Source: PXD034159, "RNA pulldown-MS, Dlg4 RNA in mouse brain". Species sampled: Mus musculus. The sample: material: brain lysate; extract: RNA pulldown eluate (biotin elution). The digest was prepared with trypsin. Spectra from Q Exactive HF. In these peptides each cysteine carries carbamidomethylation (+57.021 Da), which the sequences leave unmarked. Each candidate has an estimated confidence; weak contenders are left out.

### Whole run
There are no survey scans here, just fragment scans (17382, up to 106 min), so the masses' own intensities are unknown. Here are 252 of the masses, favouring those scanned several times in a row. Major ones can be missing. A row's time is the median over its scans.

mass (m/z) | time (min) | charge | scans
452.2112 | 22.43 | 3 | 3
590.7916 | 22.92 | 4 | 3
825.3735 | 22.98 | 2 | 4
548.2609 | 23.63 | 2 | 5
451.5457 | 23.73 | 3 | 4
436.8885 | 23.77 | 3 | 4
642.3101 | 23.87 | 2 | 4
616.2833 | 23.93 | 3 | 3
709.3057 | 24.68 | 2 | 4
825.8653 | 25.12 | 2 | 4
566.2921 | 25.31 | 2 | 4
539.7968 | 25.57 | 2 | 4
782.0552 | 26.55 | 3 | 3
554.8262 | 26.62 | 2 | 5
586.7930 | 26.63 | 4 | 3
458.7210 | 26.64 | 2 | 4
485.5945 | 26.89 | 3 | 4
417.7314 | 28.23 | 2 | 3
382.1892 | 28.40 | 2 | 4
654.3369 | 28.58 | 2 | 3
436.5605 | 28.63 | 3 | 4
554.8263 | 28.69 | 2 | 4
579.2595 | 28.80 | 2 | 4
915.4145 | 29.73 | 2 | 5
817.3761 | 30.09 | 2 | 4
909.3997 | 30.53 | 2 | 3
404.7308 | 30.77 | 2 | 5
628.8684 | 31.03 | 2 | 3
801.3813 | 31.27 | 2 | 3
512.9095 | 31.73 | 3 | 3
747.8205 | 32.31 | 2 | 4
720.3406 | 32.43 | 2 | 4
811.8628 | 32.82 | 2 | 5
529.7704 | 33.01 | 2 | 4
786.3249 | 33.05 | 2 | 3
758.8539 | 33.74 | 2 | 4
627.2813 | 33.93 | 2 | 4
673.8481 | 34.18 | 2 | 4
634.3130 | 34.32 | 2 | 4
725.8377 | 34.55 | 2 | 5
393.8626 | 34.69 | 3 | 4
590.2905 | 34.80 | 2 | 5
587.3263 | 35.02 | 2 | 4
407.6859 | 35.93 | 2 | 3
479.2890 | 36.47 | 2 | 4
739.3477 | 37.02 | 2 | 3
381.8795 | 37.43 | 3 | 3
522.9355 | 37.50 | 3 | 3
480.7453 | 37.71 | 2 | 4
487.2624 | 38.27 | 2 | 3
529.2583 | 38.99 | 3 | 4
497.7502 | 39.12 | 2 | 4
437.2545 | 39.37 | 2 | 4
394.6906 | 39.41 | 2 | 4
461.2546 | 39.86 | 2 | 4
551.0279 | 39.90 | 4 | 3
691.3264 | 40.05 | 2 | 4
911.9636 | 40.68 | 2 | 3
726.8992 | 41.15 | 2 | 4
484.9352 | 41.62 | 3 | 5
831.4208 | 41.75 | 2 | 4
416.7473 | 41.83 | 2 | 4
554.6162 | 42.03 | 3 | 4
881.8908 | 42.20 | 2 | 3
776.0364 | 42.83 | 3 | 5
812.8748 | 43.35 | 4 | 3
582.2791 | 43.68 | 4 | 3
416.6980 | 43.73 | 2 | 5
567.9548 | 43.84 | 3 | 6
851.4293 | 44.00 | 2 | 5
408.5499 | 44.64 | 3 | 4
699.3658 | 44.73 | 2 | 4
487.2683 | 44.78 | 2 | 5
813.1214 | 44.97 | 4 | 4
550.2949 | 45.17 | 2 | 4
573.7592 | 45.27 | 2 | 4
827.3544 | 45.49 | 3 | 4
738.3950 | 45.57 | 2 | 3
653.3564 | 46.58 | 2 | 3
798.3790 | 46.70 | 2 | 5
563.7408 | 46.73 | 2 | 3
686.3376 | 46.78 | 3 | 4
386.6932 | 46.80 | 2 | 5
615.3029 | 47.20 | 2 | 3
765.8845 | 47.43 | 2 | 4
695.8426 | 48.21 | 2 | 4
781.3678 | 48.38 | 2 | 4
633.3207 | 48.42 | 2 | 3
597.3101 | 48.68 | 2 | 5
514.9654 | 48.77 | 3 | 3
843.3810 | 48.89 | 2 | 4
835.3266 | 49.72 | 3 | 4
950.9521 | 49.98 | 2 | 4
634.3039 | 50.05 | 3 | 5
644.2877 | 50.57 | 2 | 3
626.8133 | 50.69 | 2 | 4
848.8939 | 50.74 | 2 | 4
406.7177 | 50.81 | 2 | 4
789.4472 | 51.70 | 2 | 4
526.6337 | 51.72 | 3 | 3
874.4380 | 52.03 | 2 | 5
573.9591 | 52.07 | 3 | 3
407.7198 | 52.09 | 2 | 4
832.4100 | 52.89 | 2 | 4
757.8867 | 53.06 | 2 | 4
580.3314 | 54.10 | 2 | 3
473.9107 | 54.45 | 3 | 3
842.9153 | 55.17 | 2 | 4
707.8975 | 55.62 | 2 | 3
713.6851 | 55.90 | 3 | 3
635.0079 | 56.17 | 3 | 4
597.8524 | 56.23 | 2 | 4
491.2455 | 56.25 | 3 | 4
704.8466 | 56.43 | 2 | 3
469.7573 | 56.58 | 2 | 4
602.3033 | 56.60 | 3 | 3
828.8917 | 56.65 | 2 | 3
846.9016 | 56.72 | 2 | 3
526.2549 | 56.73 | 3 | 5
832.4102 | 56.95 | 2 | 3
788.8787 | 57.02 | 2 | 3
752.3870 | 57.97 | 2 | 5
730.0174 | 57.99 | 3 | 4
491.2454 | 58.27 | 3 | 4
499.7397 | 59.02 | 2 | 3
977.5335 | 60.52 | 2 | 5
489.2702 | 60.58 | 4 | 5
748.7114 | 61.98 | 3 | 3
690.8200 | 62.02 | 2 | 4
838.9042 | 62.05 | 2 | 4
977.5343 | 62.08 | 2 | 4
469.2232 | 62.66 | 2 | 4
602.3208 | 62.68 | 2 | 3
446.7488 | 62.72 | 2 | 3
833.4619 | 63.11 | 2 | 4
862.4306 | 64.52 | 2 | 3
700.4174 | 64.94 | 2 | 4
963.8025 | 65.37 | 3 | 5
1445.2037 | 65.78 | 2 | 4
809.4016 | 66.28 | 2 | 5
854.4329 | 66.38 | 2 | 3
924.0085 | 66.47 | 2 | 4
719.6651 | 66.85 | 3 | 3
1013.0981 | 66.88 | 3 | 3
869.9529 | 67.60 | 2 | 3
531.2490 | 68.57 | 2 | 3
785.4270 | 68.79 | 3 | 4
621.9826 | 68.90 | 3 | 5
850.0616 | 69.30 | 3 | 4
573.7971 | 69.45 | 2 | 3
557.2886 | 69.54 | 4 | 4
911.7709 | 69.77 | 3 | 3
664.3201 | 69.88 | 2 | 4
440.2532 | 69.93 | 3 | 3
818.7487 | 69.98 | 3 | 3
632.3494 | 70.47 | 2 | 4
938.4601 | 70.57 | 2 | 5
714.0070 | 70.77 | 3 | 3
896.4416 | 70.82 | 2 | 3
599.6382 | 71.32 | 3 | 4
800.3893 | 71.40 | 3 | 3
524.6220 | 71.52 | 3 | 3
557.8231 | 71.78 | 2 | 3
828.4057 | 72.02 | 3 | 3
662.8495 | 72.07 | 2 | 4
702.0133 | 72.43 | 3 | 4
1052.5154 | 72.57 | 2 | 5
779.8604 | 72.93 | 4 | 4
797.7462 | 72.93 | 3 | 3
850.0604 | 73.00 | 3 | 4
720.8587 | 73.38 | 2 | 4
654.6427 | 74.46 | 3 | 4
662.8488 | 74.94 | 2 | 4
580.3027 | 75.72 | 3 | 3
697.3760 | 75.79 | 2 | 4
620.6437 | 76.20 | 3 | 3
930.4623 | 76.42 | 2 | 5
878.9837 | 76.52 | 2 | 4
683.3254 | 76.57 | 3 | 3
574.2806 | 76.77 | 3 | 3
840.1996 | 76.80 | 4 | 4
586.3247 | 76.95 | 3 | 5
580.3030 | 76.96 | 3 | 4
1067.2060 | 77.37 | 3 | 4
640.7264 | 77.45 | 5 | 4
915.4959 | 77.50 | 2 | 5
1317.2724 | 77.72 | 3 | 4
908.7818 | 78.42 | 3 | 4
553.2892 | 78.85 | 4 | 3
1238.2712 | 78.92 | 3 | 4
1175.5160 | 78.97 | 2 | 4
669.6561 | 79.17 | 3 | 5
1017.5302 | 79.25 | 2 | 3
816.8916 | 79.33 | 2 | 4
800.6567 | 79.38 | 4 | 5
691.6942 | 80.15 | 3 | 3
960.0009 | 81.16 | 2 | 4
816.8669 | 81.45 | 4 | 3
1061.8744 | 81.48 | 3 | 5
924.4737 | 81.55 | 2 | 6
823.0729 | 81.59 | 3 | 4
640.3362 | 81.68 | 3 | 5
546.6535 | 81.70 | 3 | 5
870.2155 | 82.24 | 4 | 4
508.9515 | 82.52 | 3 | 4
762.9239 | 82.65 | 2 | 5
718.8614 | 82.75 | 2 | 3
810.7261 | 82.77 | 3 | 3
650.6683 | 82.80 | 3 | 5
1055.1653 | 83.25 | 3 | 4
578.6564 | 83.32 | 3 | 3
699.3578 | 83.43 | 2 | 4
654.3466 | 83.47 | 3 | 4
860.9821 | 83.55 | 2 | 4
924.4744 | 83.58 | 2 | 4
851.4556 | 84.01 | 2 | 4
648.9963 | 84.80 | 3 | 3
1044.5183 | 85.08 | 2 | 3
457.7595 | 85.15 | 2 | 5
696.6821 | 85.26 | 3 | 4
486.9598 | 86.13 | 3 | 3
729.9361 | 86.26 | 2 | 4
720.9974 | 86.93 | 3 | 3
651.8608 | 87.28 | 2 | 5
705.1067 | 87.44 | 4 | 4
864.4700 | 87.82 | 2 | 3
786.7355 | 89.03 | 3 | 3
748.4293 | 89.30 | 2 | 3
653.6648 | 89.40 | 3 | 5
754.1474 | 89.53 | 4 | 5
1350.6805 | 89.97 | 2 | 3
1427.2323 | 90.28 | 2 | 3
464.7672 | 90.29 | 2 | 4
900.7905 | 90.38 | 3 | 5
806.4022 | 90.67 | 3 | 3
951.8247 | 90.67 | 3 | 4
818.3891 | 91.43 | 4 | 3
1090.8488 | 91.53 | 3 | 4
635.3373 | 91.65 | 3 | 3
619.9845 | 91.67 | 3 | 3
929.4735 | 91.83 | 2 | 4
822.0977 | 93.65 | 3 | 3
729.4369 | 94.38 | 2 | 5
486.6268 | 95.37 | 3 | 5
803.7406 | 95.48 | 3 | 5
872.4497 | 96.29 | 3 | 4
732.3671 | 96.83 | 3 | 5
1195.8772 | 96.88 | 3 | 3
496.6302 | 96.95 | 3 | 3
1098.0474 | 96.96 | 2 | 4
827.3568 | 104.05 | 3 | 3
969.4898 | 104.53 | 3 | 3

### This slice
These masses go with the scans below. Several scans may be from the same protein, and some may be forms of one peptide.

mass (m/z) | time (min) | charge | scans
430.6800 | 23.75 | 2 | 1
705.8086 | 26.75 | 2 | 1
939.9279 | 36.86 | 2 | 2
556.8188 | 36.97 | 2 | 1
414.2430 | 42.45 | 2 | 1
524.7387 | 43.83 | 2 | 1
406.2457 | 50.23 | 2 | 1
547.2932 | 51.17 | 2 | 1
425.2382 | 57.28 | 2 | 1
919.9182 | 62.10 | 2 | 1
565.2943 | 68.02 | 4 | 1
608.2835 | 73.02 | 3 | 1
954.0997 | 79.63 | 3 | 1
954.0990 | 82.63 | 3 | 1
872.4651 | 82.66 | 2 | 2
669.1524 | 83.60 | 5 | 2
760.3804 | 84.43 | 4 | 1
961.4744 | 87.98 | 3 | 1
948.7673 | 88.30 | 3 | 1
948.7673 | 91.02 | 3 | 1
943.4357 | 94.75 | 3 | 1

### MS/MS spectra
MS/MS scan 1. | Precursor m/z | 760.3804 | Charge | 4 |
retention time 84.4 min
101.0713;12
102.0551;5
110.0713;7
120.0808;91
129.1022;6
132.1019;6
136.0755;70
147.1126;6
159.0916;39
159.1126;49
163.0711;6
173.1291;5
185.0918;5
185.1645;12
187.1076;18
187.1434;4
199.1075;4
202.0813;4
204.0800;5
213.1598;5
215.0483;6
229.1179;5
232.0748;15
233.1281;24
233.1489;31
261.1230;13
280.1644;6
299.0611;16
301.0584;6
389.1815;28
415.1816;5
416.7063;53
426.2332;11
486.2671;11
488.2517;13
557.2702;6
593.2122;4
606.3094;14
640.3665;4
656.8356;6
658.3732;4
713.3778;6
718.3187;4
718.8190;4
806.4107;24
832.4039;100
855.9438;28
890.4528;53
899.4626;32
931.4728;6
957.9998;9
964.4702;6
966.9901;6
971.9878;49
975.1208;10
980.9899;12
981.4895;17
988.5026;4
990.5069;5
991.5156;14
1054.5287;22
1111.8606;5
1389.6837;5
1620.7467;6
Proposed sequence: RLTDGTFEVGVHIADVSYFVPEGSSLDK
Confidence: 90%
Close rivals: n/a
Protein: DIS3-like exonuclease 2 (Dis3l2, Q8CI75)
Peak assignments:
ion	m/z
E immonium	102.0551
H immonium	110.0713
F immonium	120.0808
y1-18	129.1022
Y immonium	136.0755
y1	147.1126
internal-VS-28	159.1126
internal-VS	187.1076
internal-EV	229.1179
y8^2	416.7063
b4	486.2671
y6	606.3094
b12^2	656.8356
b13^2	713.3778
y7-17	718.3187
b15^2	806.4107
y8	832.4039
b16^2	855.9438
b17-18^2	890.4528
b17^2	899.4626
y9	931.4728
b18-18^2	971.9878
b18^2	980.9899
b18^2 isotope	981.4895
b19^2	1054.5287

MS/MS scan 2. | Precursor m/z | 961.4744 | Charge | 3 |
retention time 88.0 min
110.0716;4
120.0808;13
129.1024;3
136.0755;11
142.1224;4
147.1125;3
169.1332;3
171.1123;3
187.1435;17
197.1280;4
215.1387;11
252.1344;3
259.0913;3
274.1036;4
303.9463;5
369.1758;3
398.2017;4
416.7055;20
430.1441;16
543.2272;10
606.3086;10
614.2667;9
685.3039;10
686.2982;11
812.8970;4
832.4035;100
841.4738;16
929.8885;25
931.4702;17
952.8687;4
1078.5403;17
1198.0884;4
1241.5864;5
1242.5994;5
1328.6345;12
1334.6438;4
Against scan 1, the neutral mass is about 156.09 Da lighter. The peaks in common include that scan's y1, y6, y8, y8^2 and y9.
Proposed sequence: LTDGTFEVGVHIADVSYFVPEGSSLDK
Confidence: 90%
Close rivals: n/a
Protein: DIS3-like exonuclease 2 (Dis3l2, Q8CI75)
Peak assignments:
ion	m/z
H immonium	110.0716
F immonium	120.0808
y1-18	129.1024
Y immonium	136.0755
y1	147.1125
a2	187.1435
b2-18	197.1280
b2	215.1387
internal-TDG	274.1036
b4-18	369.1758
y8^2	416.7055
y6	606.3086
y8	832.4035
y9	931.4702
y10	1078.5403
y22^2	1198.0884
y12	1328.6345
y25^2	1334.6438

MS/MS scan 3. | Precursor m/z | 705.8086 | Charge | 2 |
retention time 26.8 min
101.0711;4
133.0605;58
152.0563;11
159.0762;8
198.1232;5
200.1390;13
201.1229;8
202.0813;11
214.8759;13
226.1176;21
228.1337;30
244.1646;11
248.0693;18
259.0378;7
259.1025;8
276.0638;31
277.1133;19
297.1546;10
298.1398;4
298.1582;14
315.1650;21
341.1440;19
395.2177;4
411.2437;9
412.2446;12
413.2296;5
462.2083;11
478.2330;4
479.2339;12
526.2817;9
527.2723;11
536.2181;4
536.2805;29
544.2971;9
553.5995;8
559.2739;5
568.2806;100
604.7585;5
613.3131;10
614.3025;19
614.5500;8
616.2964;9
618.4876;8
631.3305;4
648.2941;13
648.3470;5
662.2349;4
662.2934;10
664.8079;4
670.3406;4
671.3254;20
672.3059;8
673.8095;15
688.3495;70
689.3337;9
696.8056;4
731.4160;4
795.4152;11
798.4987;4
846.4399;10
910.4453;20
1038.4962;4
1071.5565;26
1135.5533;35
Proposed sequence: DCPQDFM(+15.99)TRPK
Confidence: 99%
Close rivals: n/a
Protein: DIS3-like exonuclease 2 (Dis3l2, Q8CI75)
Peak assignments:
ion	m/z
Q immonium	101.0711
y2	244.1646
a2	248.0693
b2	276.0638
internal-PQD	341.1440
y9-64^2	536.2805
y9-18^2	559.2739
y9^2	568.2806
y10-64^2	616.2964
y10^2	648.2941
y5	648.3470
parent-64^2	673.8095
parent-18^2	696.8056
y6-64	731.4160
y6	795.4152
y7-64	846.4399
y7	910.4453
y8	1038.4962
y9-64	1071.5565
y9	1135.5533

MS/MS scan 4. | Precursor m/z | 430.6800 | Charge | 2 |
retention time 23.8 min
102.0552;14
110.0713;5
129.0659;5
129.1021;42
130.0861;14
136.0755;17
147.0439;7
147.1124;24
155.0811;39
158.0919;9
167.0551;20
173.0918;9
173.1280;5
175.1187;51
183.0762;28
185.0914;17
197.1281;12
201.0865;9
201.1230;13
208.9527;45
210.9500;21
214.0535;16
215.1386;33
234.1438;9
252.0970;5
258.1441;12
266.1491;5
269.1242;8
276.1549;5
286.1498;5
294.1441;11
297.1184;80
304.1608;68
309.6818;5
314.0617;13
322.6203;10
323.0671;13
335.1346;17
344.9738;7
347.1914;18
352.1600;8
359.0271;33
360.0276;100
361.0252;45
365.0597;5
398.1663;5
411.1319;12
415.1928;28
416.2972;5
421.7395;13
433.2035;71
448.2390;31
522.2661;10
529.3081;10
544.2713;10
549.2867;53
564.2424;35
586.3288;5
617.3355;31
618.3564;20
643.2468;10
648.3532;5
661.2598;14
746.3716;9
Proposed sequence: (-17.03)-QANMEER
Confidence: 99%
Close rivals: n/a
Protein: Gelsolin (Gsn, P13020)
Peak assignments:
ion	m/z
E immonium	102.0552
a2	155.0811
y1-17	158.0919
y1	175.1187
b2	183.0762
a3	269.1242
y2-18	286.1498
b3	297.1184
y2	304.1608
b4-17	411.1319
y3-18	415.1928
y3	433.2035
y4	564.2424
y5-17	661.2598

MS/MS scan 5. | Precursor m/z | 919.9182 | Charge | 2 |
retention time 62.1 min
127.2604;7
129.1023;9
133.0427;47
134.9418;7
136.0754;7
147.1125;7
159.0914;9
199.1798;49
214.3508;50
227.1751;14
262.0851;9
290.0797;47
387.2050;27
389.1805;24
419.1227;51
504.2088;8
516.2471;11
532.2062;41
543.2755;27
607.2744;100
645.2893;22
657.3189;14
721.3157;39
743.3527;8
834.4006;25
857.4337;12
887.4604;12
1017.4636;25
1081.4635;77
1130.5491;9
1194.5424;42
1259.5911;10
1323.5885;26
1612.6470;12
Proposed sequence: LLCEELCSLNPM(+15.99)TDK
Confidence: 99%
Close rivals: n/a
Protein: DIS3-like exonuclease 2 (Dis3l2, Q8CI75)
Peak assignments:
ion	m/z
y1-18	129.1023
C(cam) immonium	133.0427
y1	147.1125
a2	199.1798
b2	227.1751
internal-CE-28	262.0851
internal-CE	290.0797
b3	387.2050
internal-CEE	419.1227
b4	516.2471
internal-LCEE	532.2062
y5-64	543.2755
y5	607.2744
b5	645.2893
y6-64	657.3189
y6	721.3157
y7	834.4006
y8-64	857.4337
y9-64	1017.4636
y9	1081.4635
y10-64	1130.5491
y10	1194.5424
y11-64	1259.5911
y11	1323.5885
y13	1612.6470

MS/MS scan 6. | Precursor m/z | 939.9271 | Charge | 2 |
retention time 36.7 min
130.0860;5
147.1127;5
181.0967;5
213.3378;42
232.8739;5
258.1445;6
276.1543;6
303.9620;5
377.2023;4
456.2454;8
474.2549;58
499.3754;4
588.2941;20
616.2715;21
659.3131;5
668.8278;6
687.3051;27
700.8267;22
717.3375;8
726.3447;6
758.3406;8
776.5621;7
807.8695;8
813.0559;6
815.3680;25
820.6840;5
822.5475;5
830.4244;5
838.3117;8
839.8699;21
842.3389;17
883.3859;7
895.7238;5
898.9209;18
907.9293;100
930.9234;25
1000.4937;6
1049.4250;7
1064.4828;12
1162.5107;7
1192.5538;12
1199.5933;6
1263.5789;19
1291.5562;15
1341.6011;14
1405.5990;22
Proposed sequence: LSYDHAQSM(+15.99)IENPTEK
Confidence: 99%
Close rivals: n/a
Protein: DIS3-like exonuclease 2 (Dis3l2, Q8CI75)
Peak assignments:
ion	m/z
y1-17	130.0860
y1	147.1127
y2-18	258.1445
y2	276.1543
y3	377.2023
y4-18	456.2454
y4	474.2549
y5	588.2941
b5	616.2715
a6	659.3131
y12-64^2	668.8278
b6	687.3051
y12^2	700.8267
y6	717.3375
y13-64^2	726.3447
y13^2	758.3406
y14-64^2	807.8695
b7	815.3680
y7	830.4244
y14^2	839.8699
y15^2	883.3859
parent-64^2	907.9293
parent-18^2	930.9234
y9-64	1000.4937
b9	1049.4250
y9	1064.4828
b10	1162.5107
y10	1192.5538
y11-64	1199.5933
y11	1263.5789
b11	1291.5562
b12-64	1341.6011
b12	1405.5990

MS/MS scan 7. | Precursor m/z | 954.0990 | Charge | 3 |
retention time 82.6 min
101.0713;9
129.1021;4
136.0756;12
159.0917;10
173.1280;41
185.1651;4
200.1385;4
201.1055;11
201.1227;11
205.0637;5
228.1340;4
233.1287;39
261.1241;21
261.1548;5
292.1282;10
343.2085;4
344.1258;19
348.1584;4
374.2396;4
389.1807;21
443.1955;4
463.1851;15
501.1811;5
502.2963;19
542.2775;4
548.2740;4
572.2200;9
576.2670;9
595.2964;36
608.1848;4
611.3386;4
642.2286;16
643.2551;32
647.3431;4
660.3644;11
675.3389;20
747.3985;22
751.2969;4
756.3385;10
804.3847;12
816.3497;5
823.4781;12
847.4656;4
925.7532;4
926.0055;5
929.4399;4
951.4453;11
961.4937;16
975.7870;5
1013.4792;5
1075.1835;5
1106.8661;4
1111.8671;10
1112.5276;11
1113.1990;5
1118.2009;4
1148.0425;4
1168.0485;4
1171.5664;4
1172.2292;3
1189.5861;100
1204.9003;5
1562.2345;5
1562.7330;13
Proposed sequence: M(+15.99)LSDLVEFCDQM(+15.99)GLPMDVSSAGALNK
Confidence: 99%
Close rivals: n/a
Protein: DIS3-like exonuclease 2 (Dis3l2, Q8CI75)
Peak assignments:
ion	m/z
Q immonium	101.0713
y1-18	129.1021
internal-LS-28	173.1280
internal-LN-28	200.1385
internal-LS	201.1227
internal-M(+15.99)G	205.0637
internal-LN	228.1340
a2	233.1287
b2	261.1241
y2	261.1548
internal-PMD	344.1258
b3	348.1584
y3	374.2396
internal-PMDV	443.1955
b4	463.1851
y5	502.2963
a5	548.2740
b5	576.2670
y12^2	595.2964
b6-64	611.3386
a6	647.3431
y7	660.3644
b6	675.3389
y8	747.3985
b7	804.3847
b8	951.4453
y10	961.4937
y12-18	1171.5664
y12	1189.5861

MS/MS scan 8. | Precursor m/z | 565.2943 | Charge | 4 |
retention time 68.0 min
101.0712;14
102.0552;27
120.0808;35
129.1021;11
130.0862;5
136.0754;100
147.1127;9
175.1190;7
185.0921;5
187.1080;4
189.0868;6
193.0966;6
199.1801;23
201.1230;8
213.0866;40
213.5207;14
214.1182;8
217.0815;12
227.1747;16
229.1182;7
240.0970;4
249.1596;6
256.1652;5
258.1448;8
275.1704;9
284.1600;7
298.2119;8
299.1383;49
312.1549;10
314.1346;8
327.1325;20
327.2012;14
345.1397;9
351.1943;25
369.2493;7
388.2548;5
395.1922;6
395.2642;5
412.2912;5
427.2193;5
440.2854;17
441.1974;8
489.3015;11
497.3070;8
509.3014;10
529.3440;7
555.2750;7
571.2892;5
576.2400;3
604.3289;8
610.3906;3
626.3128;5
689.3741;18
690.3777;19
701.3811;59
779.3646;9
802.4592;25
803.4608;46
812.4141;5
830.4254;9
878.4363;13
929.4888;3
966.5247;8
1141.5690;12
Proposed sequence: LLAAALGYSEQPDVEPDTLQK
Confidence: 99%
Close rivals: n/a
Protein: DIS3-like exonuclease 2 (Dis3l2, Q8CI75)
Peak assignments:
ion	m/z
Q immonium	101.0712
E immonium	102.0552
y1-18	129.1021
y1-17	130.0862
Y immonium	136.0754
y1	147.1127
a2	199.1801
internal-AAA	214.1182
b2	227.1747
internal-LAA	256.1652
y2-17	258.1448
y2	275.1704
b3	298.2119
internal-PDV	312.1549
internal-PDT	314.1346
internal-LAAA	327.2012
internal-SEQ	345.1397
y6^2	351.1943
b4	369.2493
y3	388.2548
a5	412.2912
internal-PDTL	427.2193
b5	440.2854
internal-PDVE	441.1974
y4	489.3015
internal-PDTLQ	555.2750
y10^2	571.2892
y5	604.3289
b7	610.3906
y11-18^2	626.3128
y6	701.3811
y7-18	812.4141
y7	830.4254
y8	929.4888
y10	1141.5690

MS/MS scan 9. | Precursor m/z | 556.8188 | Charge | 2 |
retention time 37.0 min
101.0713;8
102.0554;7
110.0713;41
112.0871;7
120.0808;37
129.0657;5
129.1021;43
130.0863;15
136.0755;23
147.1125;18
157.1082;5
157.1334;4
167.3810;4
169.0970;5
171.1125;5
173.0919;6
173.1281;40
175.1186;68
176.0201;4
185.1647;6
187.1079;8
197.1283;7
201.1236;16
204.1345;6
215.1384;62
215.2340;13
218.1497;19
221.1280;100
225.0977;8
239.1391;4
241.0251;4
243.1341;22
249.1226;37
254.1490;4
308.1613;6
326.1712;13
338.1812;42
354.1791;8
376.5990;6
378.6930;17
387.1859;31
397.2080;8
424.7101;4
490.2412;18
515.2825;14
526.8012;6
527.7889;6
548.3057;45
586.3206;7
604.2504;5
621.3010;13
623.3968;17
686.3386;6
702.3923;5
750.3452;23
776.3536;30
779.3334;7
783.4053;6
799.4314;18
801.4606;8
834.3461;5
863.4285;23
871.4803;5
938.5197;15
Proposed sequence: RFADVIVHR
Confidence: 90%
Close rivals: n/a
Protein: DIS3-like exonuclease 2 (Dis3l2, Q8CI75)
Peak assignments:
ion	m/z
H immonium	110.0713
R-17 immonium	112.0871
F immonium	120.0808
y1-18	157.1082
y1	175.1186
b4	490.2412
parent-17^2	548.3057
y5	623.3968
b6	702.3923
b7	801.4606
b8	938.5197

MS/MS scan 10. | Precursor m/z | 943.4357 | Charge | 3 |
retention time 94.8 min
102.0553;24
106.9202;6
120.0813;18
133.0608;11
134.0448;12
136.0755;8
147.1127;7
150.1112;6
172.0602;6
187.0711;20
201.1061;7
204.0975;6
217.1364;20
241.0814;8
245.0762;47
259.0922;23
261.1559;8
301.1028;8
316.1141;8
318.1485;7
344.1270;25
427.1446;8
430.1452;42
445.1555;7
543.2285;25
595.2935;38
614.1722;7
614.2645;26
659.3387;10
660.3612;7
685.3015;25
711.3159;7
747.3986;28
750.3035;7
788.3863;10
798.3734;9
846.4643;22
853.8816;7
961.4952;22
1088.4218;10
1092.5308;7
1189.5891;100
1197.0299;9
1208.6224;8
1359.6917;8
Compared with scan 7, the neutral mass is about 31.99 Da lighter. Shared peaks include that scan's y2, y7, y8, y10, y12 and y12^2.
Proposed sequence: MLSDLVEFCDQMGLPMDVSSAGALNK
Confidence: 90%
Close rivals: n/a
Protein: DIS3-like exonuclease 2 (Dis3l2, Q8CI75)
Peak assignments:
ion	m/z
E immonium	102.0553
F immonium	120.0813
y1	147.1127
a2	217.1364
y2	261.1559
internal-PMD	344.1270
y12^2	595.2935
b6	659.3387
y7	660.3612
y8	747.3986
b7	788.3863
y9	846.4643
y10	961.4952
y11	1092.5308
y12	1189.5891
y14	1359.6917

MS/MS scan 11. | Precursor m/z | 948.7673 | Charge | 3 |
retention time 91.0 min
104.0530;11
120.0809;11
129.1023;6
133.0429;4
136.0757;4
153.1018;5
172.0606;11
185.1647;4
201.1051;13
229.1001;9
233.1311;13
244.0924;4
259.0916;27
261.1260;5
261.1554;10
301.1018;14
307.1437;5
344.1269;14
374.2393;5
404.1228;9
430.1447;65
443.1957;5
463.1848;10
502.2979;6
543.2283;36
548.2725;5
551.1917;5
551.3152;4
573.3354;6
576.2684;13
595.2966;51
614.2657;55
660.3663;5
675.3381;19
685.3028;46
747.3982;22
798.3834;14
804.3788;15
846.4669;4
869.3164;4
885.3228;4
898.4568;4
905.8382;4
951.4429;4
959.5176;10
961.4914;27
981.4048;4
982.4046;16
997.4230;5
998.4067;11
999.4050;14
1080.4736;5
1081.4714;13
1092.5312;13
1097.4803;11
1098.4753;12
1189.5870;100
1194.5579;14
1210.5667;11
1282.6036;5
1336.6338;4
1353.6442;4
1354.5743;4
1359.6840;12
Against scan 7, the neutral mass is about 16.00 Da lighter. Recurring here: scan 7's y2, y3, y5, y7, y8, y10, y12 and y12^2.
Proposed sequence: M(+15.99)LSDLVEFCDQMGLPMDVSSAGALNK
Confidence: 99%
Close rivals: n/a
Protein: DIS3-like exonuclease 2 (Dis3l2, Q8CI75)
Peak assignments:
ion	m/z
M immonium	104.0530
F immonium	120.0809
y1-18	129.1023
C(cam) immonium	133.0429
internal-PM-28	201.1051
internal-PM	229.1001
a2	233.1311
internal-DQ	244.0924
b2	261.1260
y2	261.1554
internal-PMD	344.1269
y3	374.2393
internal-CDQ	404.1228
internal-PMDV	443.1957
b4	463.1848
y5	502.2979
a5	548.2725
internal-FCDQ	551.1917
y6	573.3354
b5	576.2684
y12^2	595.2966
y7	660.3663
b6	675.3381
y8	747.3982
b7	804.3788
y9	846.4669
b8	951.4429
y10	961.4914
y11	1092.5312
y12	1189.5870
b11	1354.5743
y14	1359.6840

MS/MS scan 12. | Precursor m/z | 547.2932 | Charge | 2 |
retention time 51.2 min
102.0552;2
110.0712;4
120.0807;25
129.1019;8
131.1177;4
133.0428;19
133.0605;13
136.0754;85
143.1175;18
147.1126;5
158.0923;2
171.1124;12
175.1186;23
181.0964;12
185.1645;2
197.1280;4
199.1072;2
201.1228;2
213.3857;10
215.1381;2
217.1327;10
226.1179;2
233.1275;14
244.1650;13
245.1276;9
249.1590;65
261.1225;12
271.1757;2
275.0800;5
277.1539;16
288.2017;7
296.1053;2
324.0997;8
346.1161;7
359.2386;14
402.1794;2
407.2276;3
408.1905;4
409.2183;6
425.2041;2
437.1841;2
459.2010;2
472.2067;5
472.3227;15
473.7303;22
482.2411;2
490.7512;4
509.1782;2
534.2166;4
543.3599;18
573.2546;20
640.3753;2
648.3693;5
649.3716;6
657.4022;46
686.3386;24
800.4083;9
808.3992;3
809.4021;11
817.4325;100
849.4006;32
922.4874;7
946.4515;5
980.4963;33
Proposed sequence: IYCNALALR
Confidence: 99%
Close rivals: n/a
Protein: DIS3-like exonuclease 2 (Dis3l2, Q8CI75)
Peak assignments:
ion	m/z
C(cam) immonium	133.0428
Y immonium	136.0754
y1-17	158.0923
y1	175.1186
a2	249.1590
y2-17	271.1757
internal-CN	275.0800
b2	277.1539
y2	288.2017
internal-YC-28	296.1053
internal-YC	324.0997
internal-CNA	346.1161
y3	359.2386
y7^2	409.2183
b3	437.1841
internal-CNAL	459.2010
y4	472.3227
y8-17^2	482.2411
y8^2	490.7512
internal-YCNA	509.1782
y5	543.3599
y6-17	640.3753
y6	657.4022
y7-17	800.4083
y7	817.4325
y8	980.4963

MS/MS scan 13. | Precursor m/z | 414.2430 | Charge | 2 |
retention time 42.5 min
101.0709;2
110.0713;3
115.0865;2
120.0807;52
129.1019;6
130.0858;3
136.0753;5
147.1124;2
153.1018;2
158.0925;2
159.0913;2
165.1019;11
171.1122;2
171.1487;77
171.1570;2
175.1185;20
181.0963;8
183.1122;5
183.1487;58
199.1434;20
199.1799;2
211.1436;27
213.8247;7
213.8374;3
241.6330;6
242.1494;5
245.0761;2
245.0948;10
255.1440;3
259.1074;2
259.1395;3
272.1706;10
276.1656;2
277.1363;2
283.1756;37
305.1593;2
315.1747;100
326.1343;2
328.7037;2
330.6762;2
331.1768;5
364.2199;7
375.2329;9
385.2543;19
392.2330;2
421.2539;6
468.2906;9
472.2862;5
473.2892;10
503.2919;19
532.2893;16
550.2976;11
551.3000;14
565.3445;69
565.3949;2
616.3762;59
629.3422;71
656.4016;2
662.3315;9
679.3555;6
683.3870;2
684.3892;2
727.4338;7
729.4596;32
Proposed sequence: VVPM(+15.99)LPR
Confidence: 99%
Close rivals: n/a
Protein: DIS3-like exonuclease 2 (Dis3l2, Q8CI75)
Peak assignments:
ion	m/z
y1-17	158.0925
a2	171.1487
y1	175.1185
b2	199.1434
y2-17	255.1440
y2	272.1706
y5-64^2	283.1756
y5^2	315.1747
y3	385.2543
y4-64	468.2906
y4	532.2893
y5-64	565.3445
y5	629.3422

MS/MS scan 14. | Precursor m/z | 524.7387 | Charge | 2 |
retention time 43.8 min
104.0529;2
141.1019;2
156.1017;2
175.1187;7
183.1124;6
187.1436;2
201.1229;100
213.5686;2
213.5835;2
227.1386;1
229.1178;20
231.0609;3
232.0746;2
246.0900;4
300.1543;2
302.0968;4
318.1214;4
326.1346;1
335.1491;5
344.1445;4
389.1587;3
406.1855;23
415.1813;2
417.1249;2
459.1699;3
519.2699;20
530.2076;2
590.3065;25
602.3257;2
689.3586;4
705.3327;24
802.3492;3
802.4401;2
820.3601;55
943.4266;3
Proposed sequence: DLDDALACR
Confidence: 99%
Close rivals: n/a
Protein: DIS3-like exonuclease 2 (Dis3l2, Q8CI75)
Peak assignments:
ion	m/z
y1	175.1187
a2	201.1229
b2	229.1178
internal-DD	231.0609
internal-AC	232.0746
internal-DAL	300.1543
internal-DDA	302.0968
y2-17	318.1214
b3-18	326.1346
y2	335.1491
b3	344.1445
y3-17	389.1587
y3	406.1855
internal-LDDA	415.1813
b4	459.1699
y4	519.2699
b5	530.2076
y5	590.3065
y6	705.3327
y7-18	802.3492
y7	820.3601

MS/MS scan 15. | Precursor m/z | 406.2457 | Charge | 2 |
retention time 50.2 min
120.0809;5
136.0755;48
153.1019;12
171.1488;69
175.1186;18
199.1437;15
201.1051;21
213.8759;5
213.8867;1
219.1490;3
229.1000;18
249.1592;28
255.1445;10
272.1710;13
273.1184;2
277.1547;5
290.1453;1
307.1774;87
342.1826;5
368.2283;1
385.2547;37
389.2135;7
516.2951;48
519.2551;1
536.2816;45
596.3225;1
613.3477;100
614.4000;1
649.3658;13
Compared with scan 13, the neutral mass is about 15.99 Da lighter. Shared peaks include that scan's b2, y1, y2 and y3. Moved by the same mass, divided by the ion's charge: that scan's y4 to 516.2951, y5 to 613.3477, y5^2 to 307.1774.
Proposed sequence: VVPMLPR
Confidence: 99%
Close rivals: n/a
Protein: DIS3-like exonuclease 2 (Dis3l2, Q8CI75)
Peak assignments:
ion	m/z
a2	171.1488
y1	175.1186
b2	199.1437
internal-PM-28	201.1051
internal-PM	229.1000
y2-17	255.1445
y2	272.1710
y5^2	307.1774
internal-PML	342.1826
y3-17	368.2283
y3	385.2547
y4	516.2951
y5-17	596.3225
y5	613.3477

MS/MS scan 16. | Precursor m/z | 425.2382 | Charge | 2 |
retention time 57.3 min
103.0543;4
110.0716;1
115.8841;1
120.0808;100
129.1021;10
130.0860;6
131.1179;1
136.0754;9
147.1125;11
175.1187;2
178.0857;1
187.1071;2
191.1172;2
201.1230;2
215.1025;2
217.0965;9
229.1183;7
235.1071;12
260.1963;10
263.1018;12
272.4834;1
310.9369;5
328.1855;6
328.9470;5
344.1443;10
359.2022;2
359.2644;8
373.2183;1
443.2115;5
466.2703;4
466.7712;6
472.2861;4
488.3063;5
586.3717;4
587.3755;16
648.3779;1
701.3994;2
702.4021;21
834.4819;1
Proposed sequence: FDVEVLK
Confidence: 99%
Close rivals: n/a
Protein: Inverted formin-2 (Inf2, Q0GNC1)
Peak assignments:
ion	m/z
F immonium	120.0808
y1-18	129.1021
y1-17	130.0860
y1	147.1125
internal-DV-28	187.1071
internal-VE-28	201.1230
internal-DV	215.1025
internal-VE	229.1183
a2	235.1071
y2	260.1963
b2	263.1018
internal-VEV	328.1855
internal-DVE	344.1443
y3	359.2644
internal-DVEV	443.2115
y4	488.3063
y5	587.3755
y6	702.4021

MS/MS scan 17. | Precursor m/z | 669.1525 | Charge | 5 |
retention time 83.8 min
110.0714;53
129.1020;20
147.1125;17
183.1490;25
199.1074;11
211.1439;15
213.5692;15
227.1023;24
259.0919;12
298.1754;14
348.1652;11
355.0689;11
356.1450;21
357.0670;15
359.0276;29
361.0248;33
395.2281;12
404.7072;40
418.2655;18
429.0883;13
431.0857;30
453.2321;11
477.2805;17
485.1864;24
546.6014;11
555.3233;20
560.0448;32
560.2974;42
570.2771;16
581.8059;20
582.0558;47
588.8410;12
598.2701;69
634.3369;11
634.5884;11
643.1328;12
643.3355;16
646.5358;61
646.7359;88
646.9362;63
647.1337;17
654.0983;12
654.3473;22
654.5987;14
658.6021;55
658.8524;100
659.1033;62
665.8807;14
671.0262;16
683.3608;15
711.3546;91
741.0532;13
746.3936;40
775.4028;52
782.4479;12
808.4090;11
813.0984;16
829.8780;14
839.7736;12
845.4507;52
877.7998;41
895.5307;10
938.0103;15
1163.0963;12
Proposed sequence: IPEEELPPISPEHSVEEVHQAVLNLHSIAK
Confidence: 99%
Close rivals: n/a
Protein: DIS3-like exonuclease 2 (Dis3l2, Q8CI75)
Peak assignments:
ion	m/z
H immonium	110.0714
y1-18	129.1020
y1	147.1125
a2	183.1490
b2	211.1439
internal-PIS	298.1754
internal-PEE	356.1450
internal-PPIS	395.2281
y4	418.2655
y13^3	477.2805
internal-PEEE	485.1864
y5	555.3233
a5	570.2771
y11-17^2	588.8410
b5	598.2701
y29^5	646.5358
y29^5 isotope	646.7359
y29^5 2nd isotope	646.9362
y29^5 3rd isotope	647.1337
y12^2	665.8807
y18^3	671.0262
a6	683.3608
b6	711.3546
y20^3	746.3936
y21^3	775.4028
y7	782.4479
b7	808.4090
y22^3	813.0984
y23^3	845.4507
y24^3	877.7998
y8	895.5307

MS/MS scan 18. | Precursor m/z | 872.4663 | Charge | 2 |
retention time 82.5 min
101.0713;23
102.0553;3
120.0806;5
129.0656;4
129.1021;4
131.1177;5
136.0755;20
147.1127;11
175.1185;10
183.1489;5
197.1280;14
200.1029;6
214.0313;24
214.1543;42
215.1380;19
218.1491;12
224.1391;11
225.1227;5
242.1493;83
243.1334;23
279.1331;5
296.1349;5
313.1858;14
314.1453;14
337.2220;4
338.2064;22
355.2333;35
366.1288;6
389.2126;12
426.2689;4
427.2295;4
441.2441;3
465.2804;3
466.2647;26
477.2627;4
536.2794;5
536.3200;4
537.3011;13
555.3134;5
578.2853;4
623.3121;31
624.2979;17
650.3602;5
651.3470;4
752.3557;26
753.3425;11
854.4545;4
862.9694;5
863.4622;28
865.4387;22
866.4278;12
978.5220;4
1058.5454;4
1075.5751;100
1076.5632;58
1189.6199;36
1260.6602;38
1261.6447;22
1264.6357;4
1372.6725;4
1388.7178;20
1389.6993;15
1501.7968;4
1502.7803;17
Proposed sequence: QLLESLLAHYCQLR
Confidence: 30%
Close rivals: n/a
Protein: Isoform 2 of GATOR2 complex protein WDR59 (Wdr59, Q8C0M0-2) (or a close relative), if the peptide is right
Peak assignments:
ion	m/z
a1	101.0713
E immonium	102.0553
Y immonium	136.0755
y1	175.1185
a2	214.1543
b2-18	224.1391
b2-17	225.1227
b2	242.1493
b3-18	337.2220
b3-17	338.2064
b3	355.2333
b4-18	466.2647
parent-18^2	863.4622
y10	1260.6602
y11-17	1372.6725
y11	1389.6993
y12	1502.7803

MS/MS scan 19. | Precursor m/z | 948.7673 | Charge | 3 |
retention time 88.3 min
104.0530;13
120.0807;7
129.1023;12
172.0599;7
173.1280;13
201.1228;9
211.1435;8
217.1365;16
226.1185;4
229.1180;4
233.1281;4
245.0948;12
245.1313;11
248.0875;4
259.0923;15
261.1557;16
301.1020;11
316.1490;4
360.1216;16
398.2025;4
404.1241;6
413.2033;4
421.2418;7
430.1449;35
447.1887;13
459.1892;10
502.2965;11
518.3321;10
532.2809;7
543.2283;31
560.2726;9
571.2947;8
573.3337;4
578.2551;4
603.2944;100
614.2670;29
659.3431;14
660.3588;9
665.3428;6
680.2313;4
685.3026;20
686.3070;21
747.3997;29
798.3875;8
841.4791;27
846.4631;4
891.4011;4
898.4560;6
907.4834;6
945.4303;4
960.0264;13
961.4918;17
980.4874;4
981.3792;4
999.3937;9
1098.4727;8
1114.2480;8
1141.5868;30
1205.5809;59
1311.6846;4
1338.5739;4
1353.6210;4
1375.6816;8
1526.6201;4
Same precursor as scan 11, but 3 min earlier. A modification may sit on another residue here, which would move the fragments between the two sites. The peaks in common include that scan's y2, y5, y6, y7, y8, y9 and y10.
Proposed sequence: MLSDLVEFCDQMGLPM(+15.99)DVSSAGALNK
Confidence: 99%
Close rivals: n/a
Protein: DIS3-like exonuclease 2 (Dis3l2, Q8CI75)
Peak assignments:
ion	m/z
M immonium	104.0530
F immonium	120.0807
y1-18	129.1023
internal-LS-28	173.1280
internal-LS	201.1228
internal-LP	211.1435
a2	217.1365
internal-DL	229.1180
internal-PM(+15.99)	245.0948
b2	245.1313
y2	261.1557
internal-LSD	316.1490
internal-PM(+15.99)D	360.1216
internal-CDQ	404.1241
b4	447.1887
internal-PM(+15.99)DV	459.1892
y5	502.2965
a5	532.2809
b5	560.2726
y12-64^2	571.2947
y6	573.3337
y12^2	603.2944
b6	659.3431
y7	660.3588
y8	747.3997
y9	846.4631
y10	961.4918
y12-64	1141.5868
y12	1205.5809
y14-64	1311.6846
b11	1338.5739
y14	1375.6816
b13	1526.6201

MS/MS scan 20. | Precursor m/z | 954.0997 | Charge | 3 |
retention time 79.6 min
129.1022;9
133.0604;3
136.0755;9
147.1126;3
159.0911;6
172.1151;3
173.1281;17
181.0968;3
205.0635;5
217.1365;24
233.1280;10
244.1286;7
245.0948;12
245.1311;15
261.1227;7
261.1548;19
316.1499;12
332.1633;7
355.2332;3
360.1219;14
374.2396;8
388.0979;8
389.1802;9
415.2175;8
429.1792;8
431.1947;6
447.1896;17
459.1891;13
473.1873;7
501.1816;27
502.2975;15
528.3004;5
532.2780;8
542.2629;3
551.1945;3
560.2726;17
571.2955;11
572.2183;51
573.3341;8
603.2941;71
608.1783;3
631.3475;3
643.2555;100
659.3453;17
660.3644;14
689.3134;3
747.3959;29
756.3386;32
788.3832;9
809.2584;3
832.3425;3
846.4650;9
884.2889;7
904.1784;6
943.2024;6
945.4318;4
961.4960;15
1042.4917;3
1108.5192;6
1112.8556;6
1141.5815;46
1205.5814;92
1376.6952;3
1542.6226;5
Same precursor as scan 7, but 3 min earlier. A modification may sit on another residue here, which would move the fragments between the two sites. The peaks in common include that scan's y2, y3, y5, y7, y8 and y10.
Proposed sequence: MLSDLVEFCDQM(+15.99)GLPM(+15.99)DVSSAGALNK
Confidence: 99%
Close rivals: n/a
Protein: DIS3-like exonuclease 2 (Dis3l2, Q8CI75)
Peak assignments:
ion	m/z
y1-18	129.1022
y1	147.1126
internal-M(+15.99)G	205.0635
a2	217.1365
y2-17	244.1286
internal-PM(+15.99)	245.0948
b2	245.1311
y2	261.1548
internal-LSD	316.1499
b3	332.1633
internal-PM(+15.99)D	360.1219
y3	374.2396
internal-SDLV	415.2175
b4-18	429.1792
b4	447.1896
internal-PM(+15.99)DV	459.1891
y5	502.2975
a5	532.2780
b5-18	542.2629
internal-FCDQ	551.1945
b5	560.2726
y12-64^2	571.2955
y6	573.3341
y12^2	603.2941
a6	631.3475
b6	659.3453
y7	660.3644
y8	747.3959
b7	788.3832
y9	846.4650
y10	961.4960
y11	1108.5192
y12-64	1141.5815
y12	1205.5814
b13	1542.6226

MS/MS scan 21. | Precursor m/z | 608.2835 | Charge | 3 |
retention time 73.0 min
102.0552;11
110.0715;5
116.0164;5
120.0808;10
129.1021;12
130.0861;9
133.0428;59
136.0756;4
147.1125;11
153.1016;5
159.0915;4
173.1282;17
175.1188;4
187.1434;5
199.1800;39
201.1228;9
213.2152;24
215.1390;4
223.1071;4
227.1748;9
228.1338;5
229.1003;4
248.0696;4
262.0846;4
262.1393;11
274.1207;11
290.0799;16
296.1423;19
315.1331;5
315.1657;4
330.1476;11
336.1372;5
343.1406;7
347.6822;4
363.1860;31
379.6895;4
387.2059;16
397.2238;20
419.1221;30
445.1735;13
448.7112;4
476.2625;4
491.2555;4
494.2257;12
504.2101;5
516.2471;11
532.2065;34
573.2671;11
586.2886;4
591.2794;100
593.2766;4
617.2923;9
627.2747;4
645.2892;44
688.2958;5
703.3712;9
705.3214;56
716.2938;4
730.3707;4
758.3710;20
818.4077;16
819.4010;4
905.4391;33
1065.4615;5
Against scan 5, the neutral mass is about 15.99 Da lighter. Recurring here: scan 5's b2, b3, b4, b5 and y1. Moved by the same mass: that scan's y5 to 591.2794, y6 to 705.3214, y7 to 818.4077, y9 to 1065.4615.
Proposed sequence: LLCEELCSLNPMTDK
Confidence: 99%
Close rivals: n/a
Protein: DIS3-like exonuclease 2 (Dis3l2, Q8CI75)
Peak assignments:
ion	m/z
E immonium	102.0552
y1-18	129.1021
y1-17	130.0861
C(cam) immonium	133.0428
y1	147.1125
internal-SL-28	173.1282
a2	199.1800
internal-SL	201.1228
b2	227.1748
internal-LN	228.1338
internal-PM	229.1003
internal-CS	248.0696
internal-CE-28	262.0846
y2	262.1393
internal-LC	274.1207
internal-CE	290.0799
y5^2	296.1423
internal-SLN	315.1657
internal-PMT	330.1476
internal-NPM	343.1406
y3	363.1860
b3	387.2059
internal-CEE	419.1221
internal-PMTD	445.1735
y4	494.2257
b4	516.2471
internal-LCEE	532.2065
y5-18	573.2671
y5	591.2794
a5	617.2923
b5-18	627.2747
b5	645.2892
y6-17	688.2958
y6	705.3214
b6	758.3710
y7	818.4077
y8	905.4391
y9	1065.4615

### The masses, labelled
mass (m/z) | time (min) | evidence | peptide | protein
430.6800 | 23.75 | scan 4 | (-17.03)-QANMEER | Gsn
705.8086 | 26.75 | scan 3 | DCPQDFM(+15.99)TRPK | Dis3l2
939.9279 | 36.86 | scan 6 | LSYDHAQSM(+15.99)IENPTEK | Dis3l2
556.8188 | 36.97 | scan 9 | RFADVIVHR | Dis3l2
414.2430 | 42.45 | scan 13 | VVPM(+15.99)LPR | Dis3l2
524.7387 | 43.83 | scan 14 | DLDDALACR | Dis3l2
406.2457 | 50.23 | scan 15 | VVPMLPR | Dis3l2
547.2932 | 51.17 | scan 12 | IYCNALALR | Dis3l2
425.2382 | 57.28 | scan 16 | FDVEVLK | Inf2
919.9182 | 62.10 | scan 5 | LLCEELCSLNPM(+15.99)TDK | Dis3l2
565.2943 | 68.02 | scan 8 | LLAAALGYSEQPDVEPDTLQK | Dis3l2
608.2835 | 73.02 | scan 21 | LLCEELCSLNPMTDK | Dis3l2
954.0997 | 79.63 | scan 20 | MLSDLVEFCDQM(+15.99)GLPM(+15.99)DVSSAGALNK | Dis3l2
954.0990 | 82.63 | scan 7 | M(+15.99)LSDLVEFCDQM(+15.99)GLPMDVSSAGALNK | Dis3l2
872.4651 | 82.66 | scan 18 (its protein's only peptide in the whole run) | QLLESLLAHYCQLR (only a guess) | Wdr59 (or a close relative), if the peptide is right (rests on one peptide)
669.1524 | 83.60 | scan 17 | IPEEELPPISPEHSVEEVHQAVLNLHSIAK | Dis3l2
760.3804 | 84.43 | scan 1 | RLTDGTFEVGVHIADVSYFVPEGSSLDK | Dis3l2
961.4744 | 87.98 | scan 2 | LTDGTFEVGVHIADVSYFVPEGSSLDK | Dis3l2
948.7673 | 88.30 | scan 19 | MLSDLVEFCDQMGLPM(+15.99)DVSSAGALNK | Dis3l2
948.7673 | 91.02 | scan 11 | M(+15.99)LSDLVEFCDQMGLPMDVSSAGALNK | Dis3l2
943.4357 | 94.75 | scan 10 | MLSDLVEFCDQMGLPMDVSSAGALNK | Dis3l2

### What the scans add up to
- Scans 1, 2, 3, 5, 6, 7, 8, 9, 10, 11, 12, 13, 14, 15, 17, 19, 20 and 21: 12 peptides of DIS3-like exonuclease 2 (Dis3l2, Q8CI75). These scans cover residues 282-292, 387-423, 438-459, 490-535, 615-640, 703-732 and 793-801 of its 870 residues.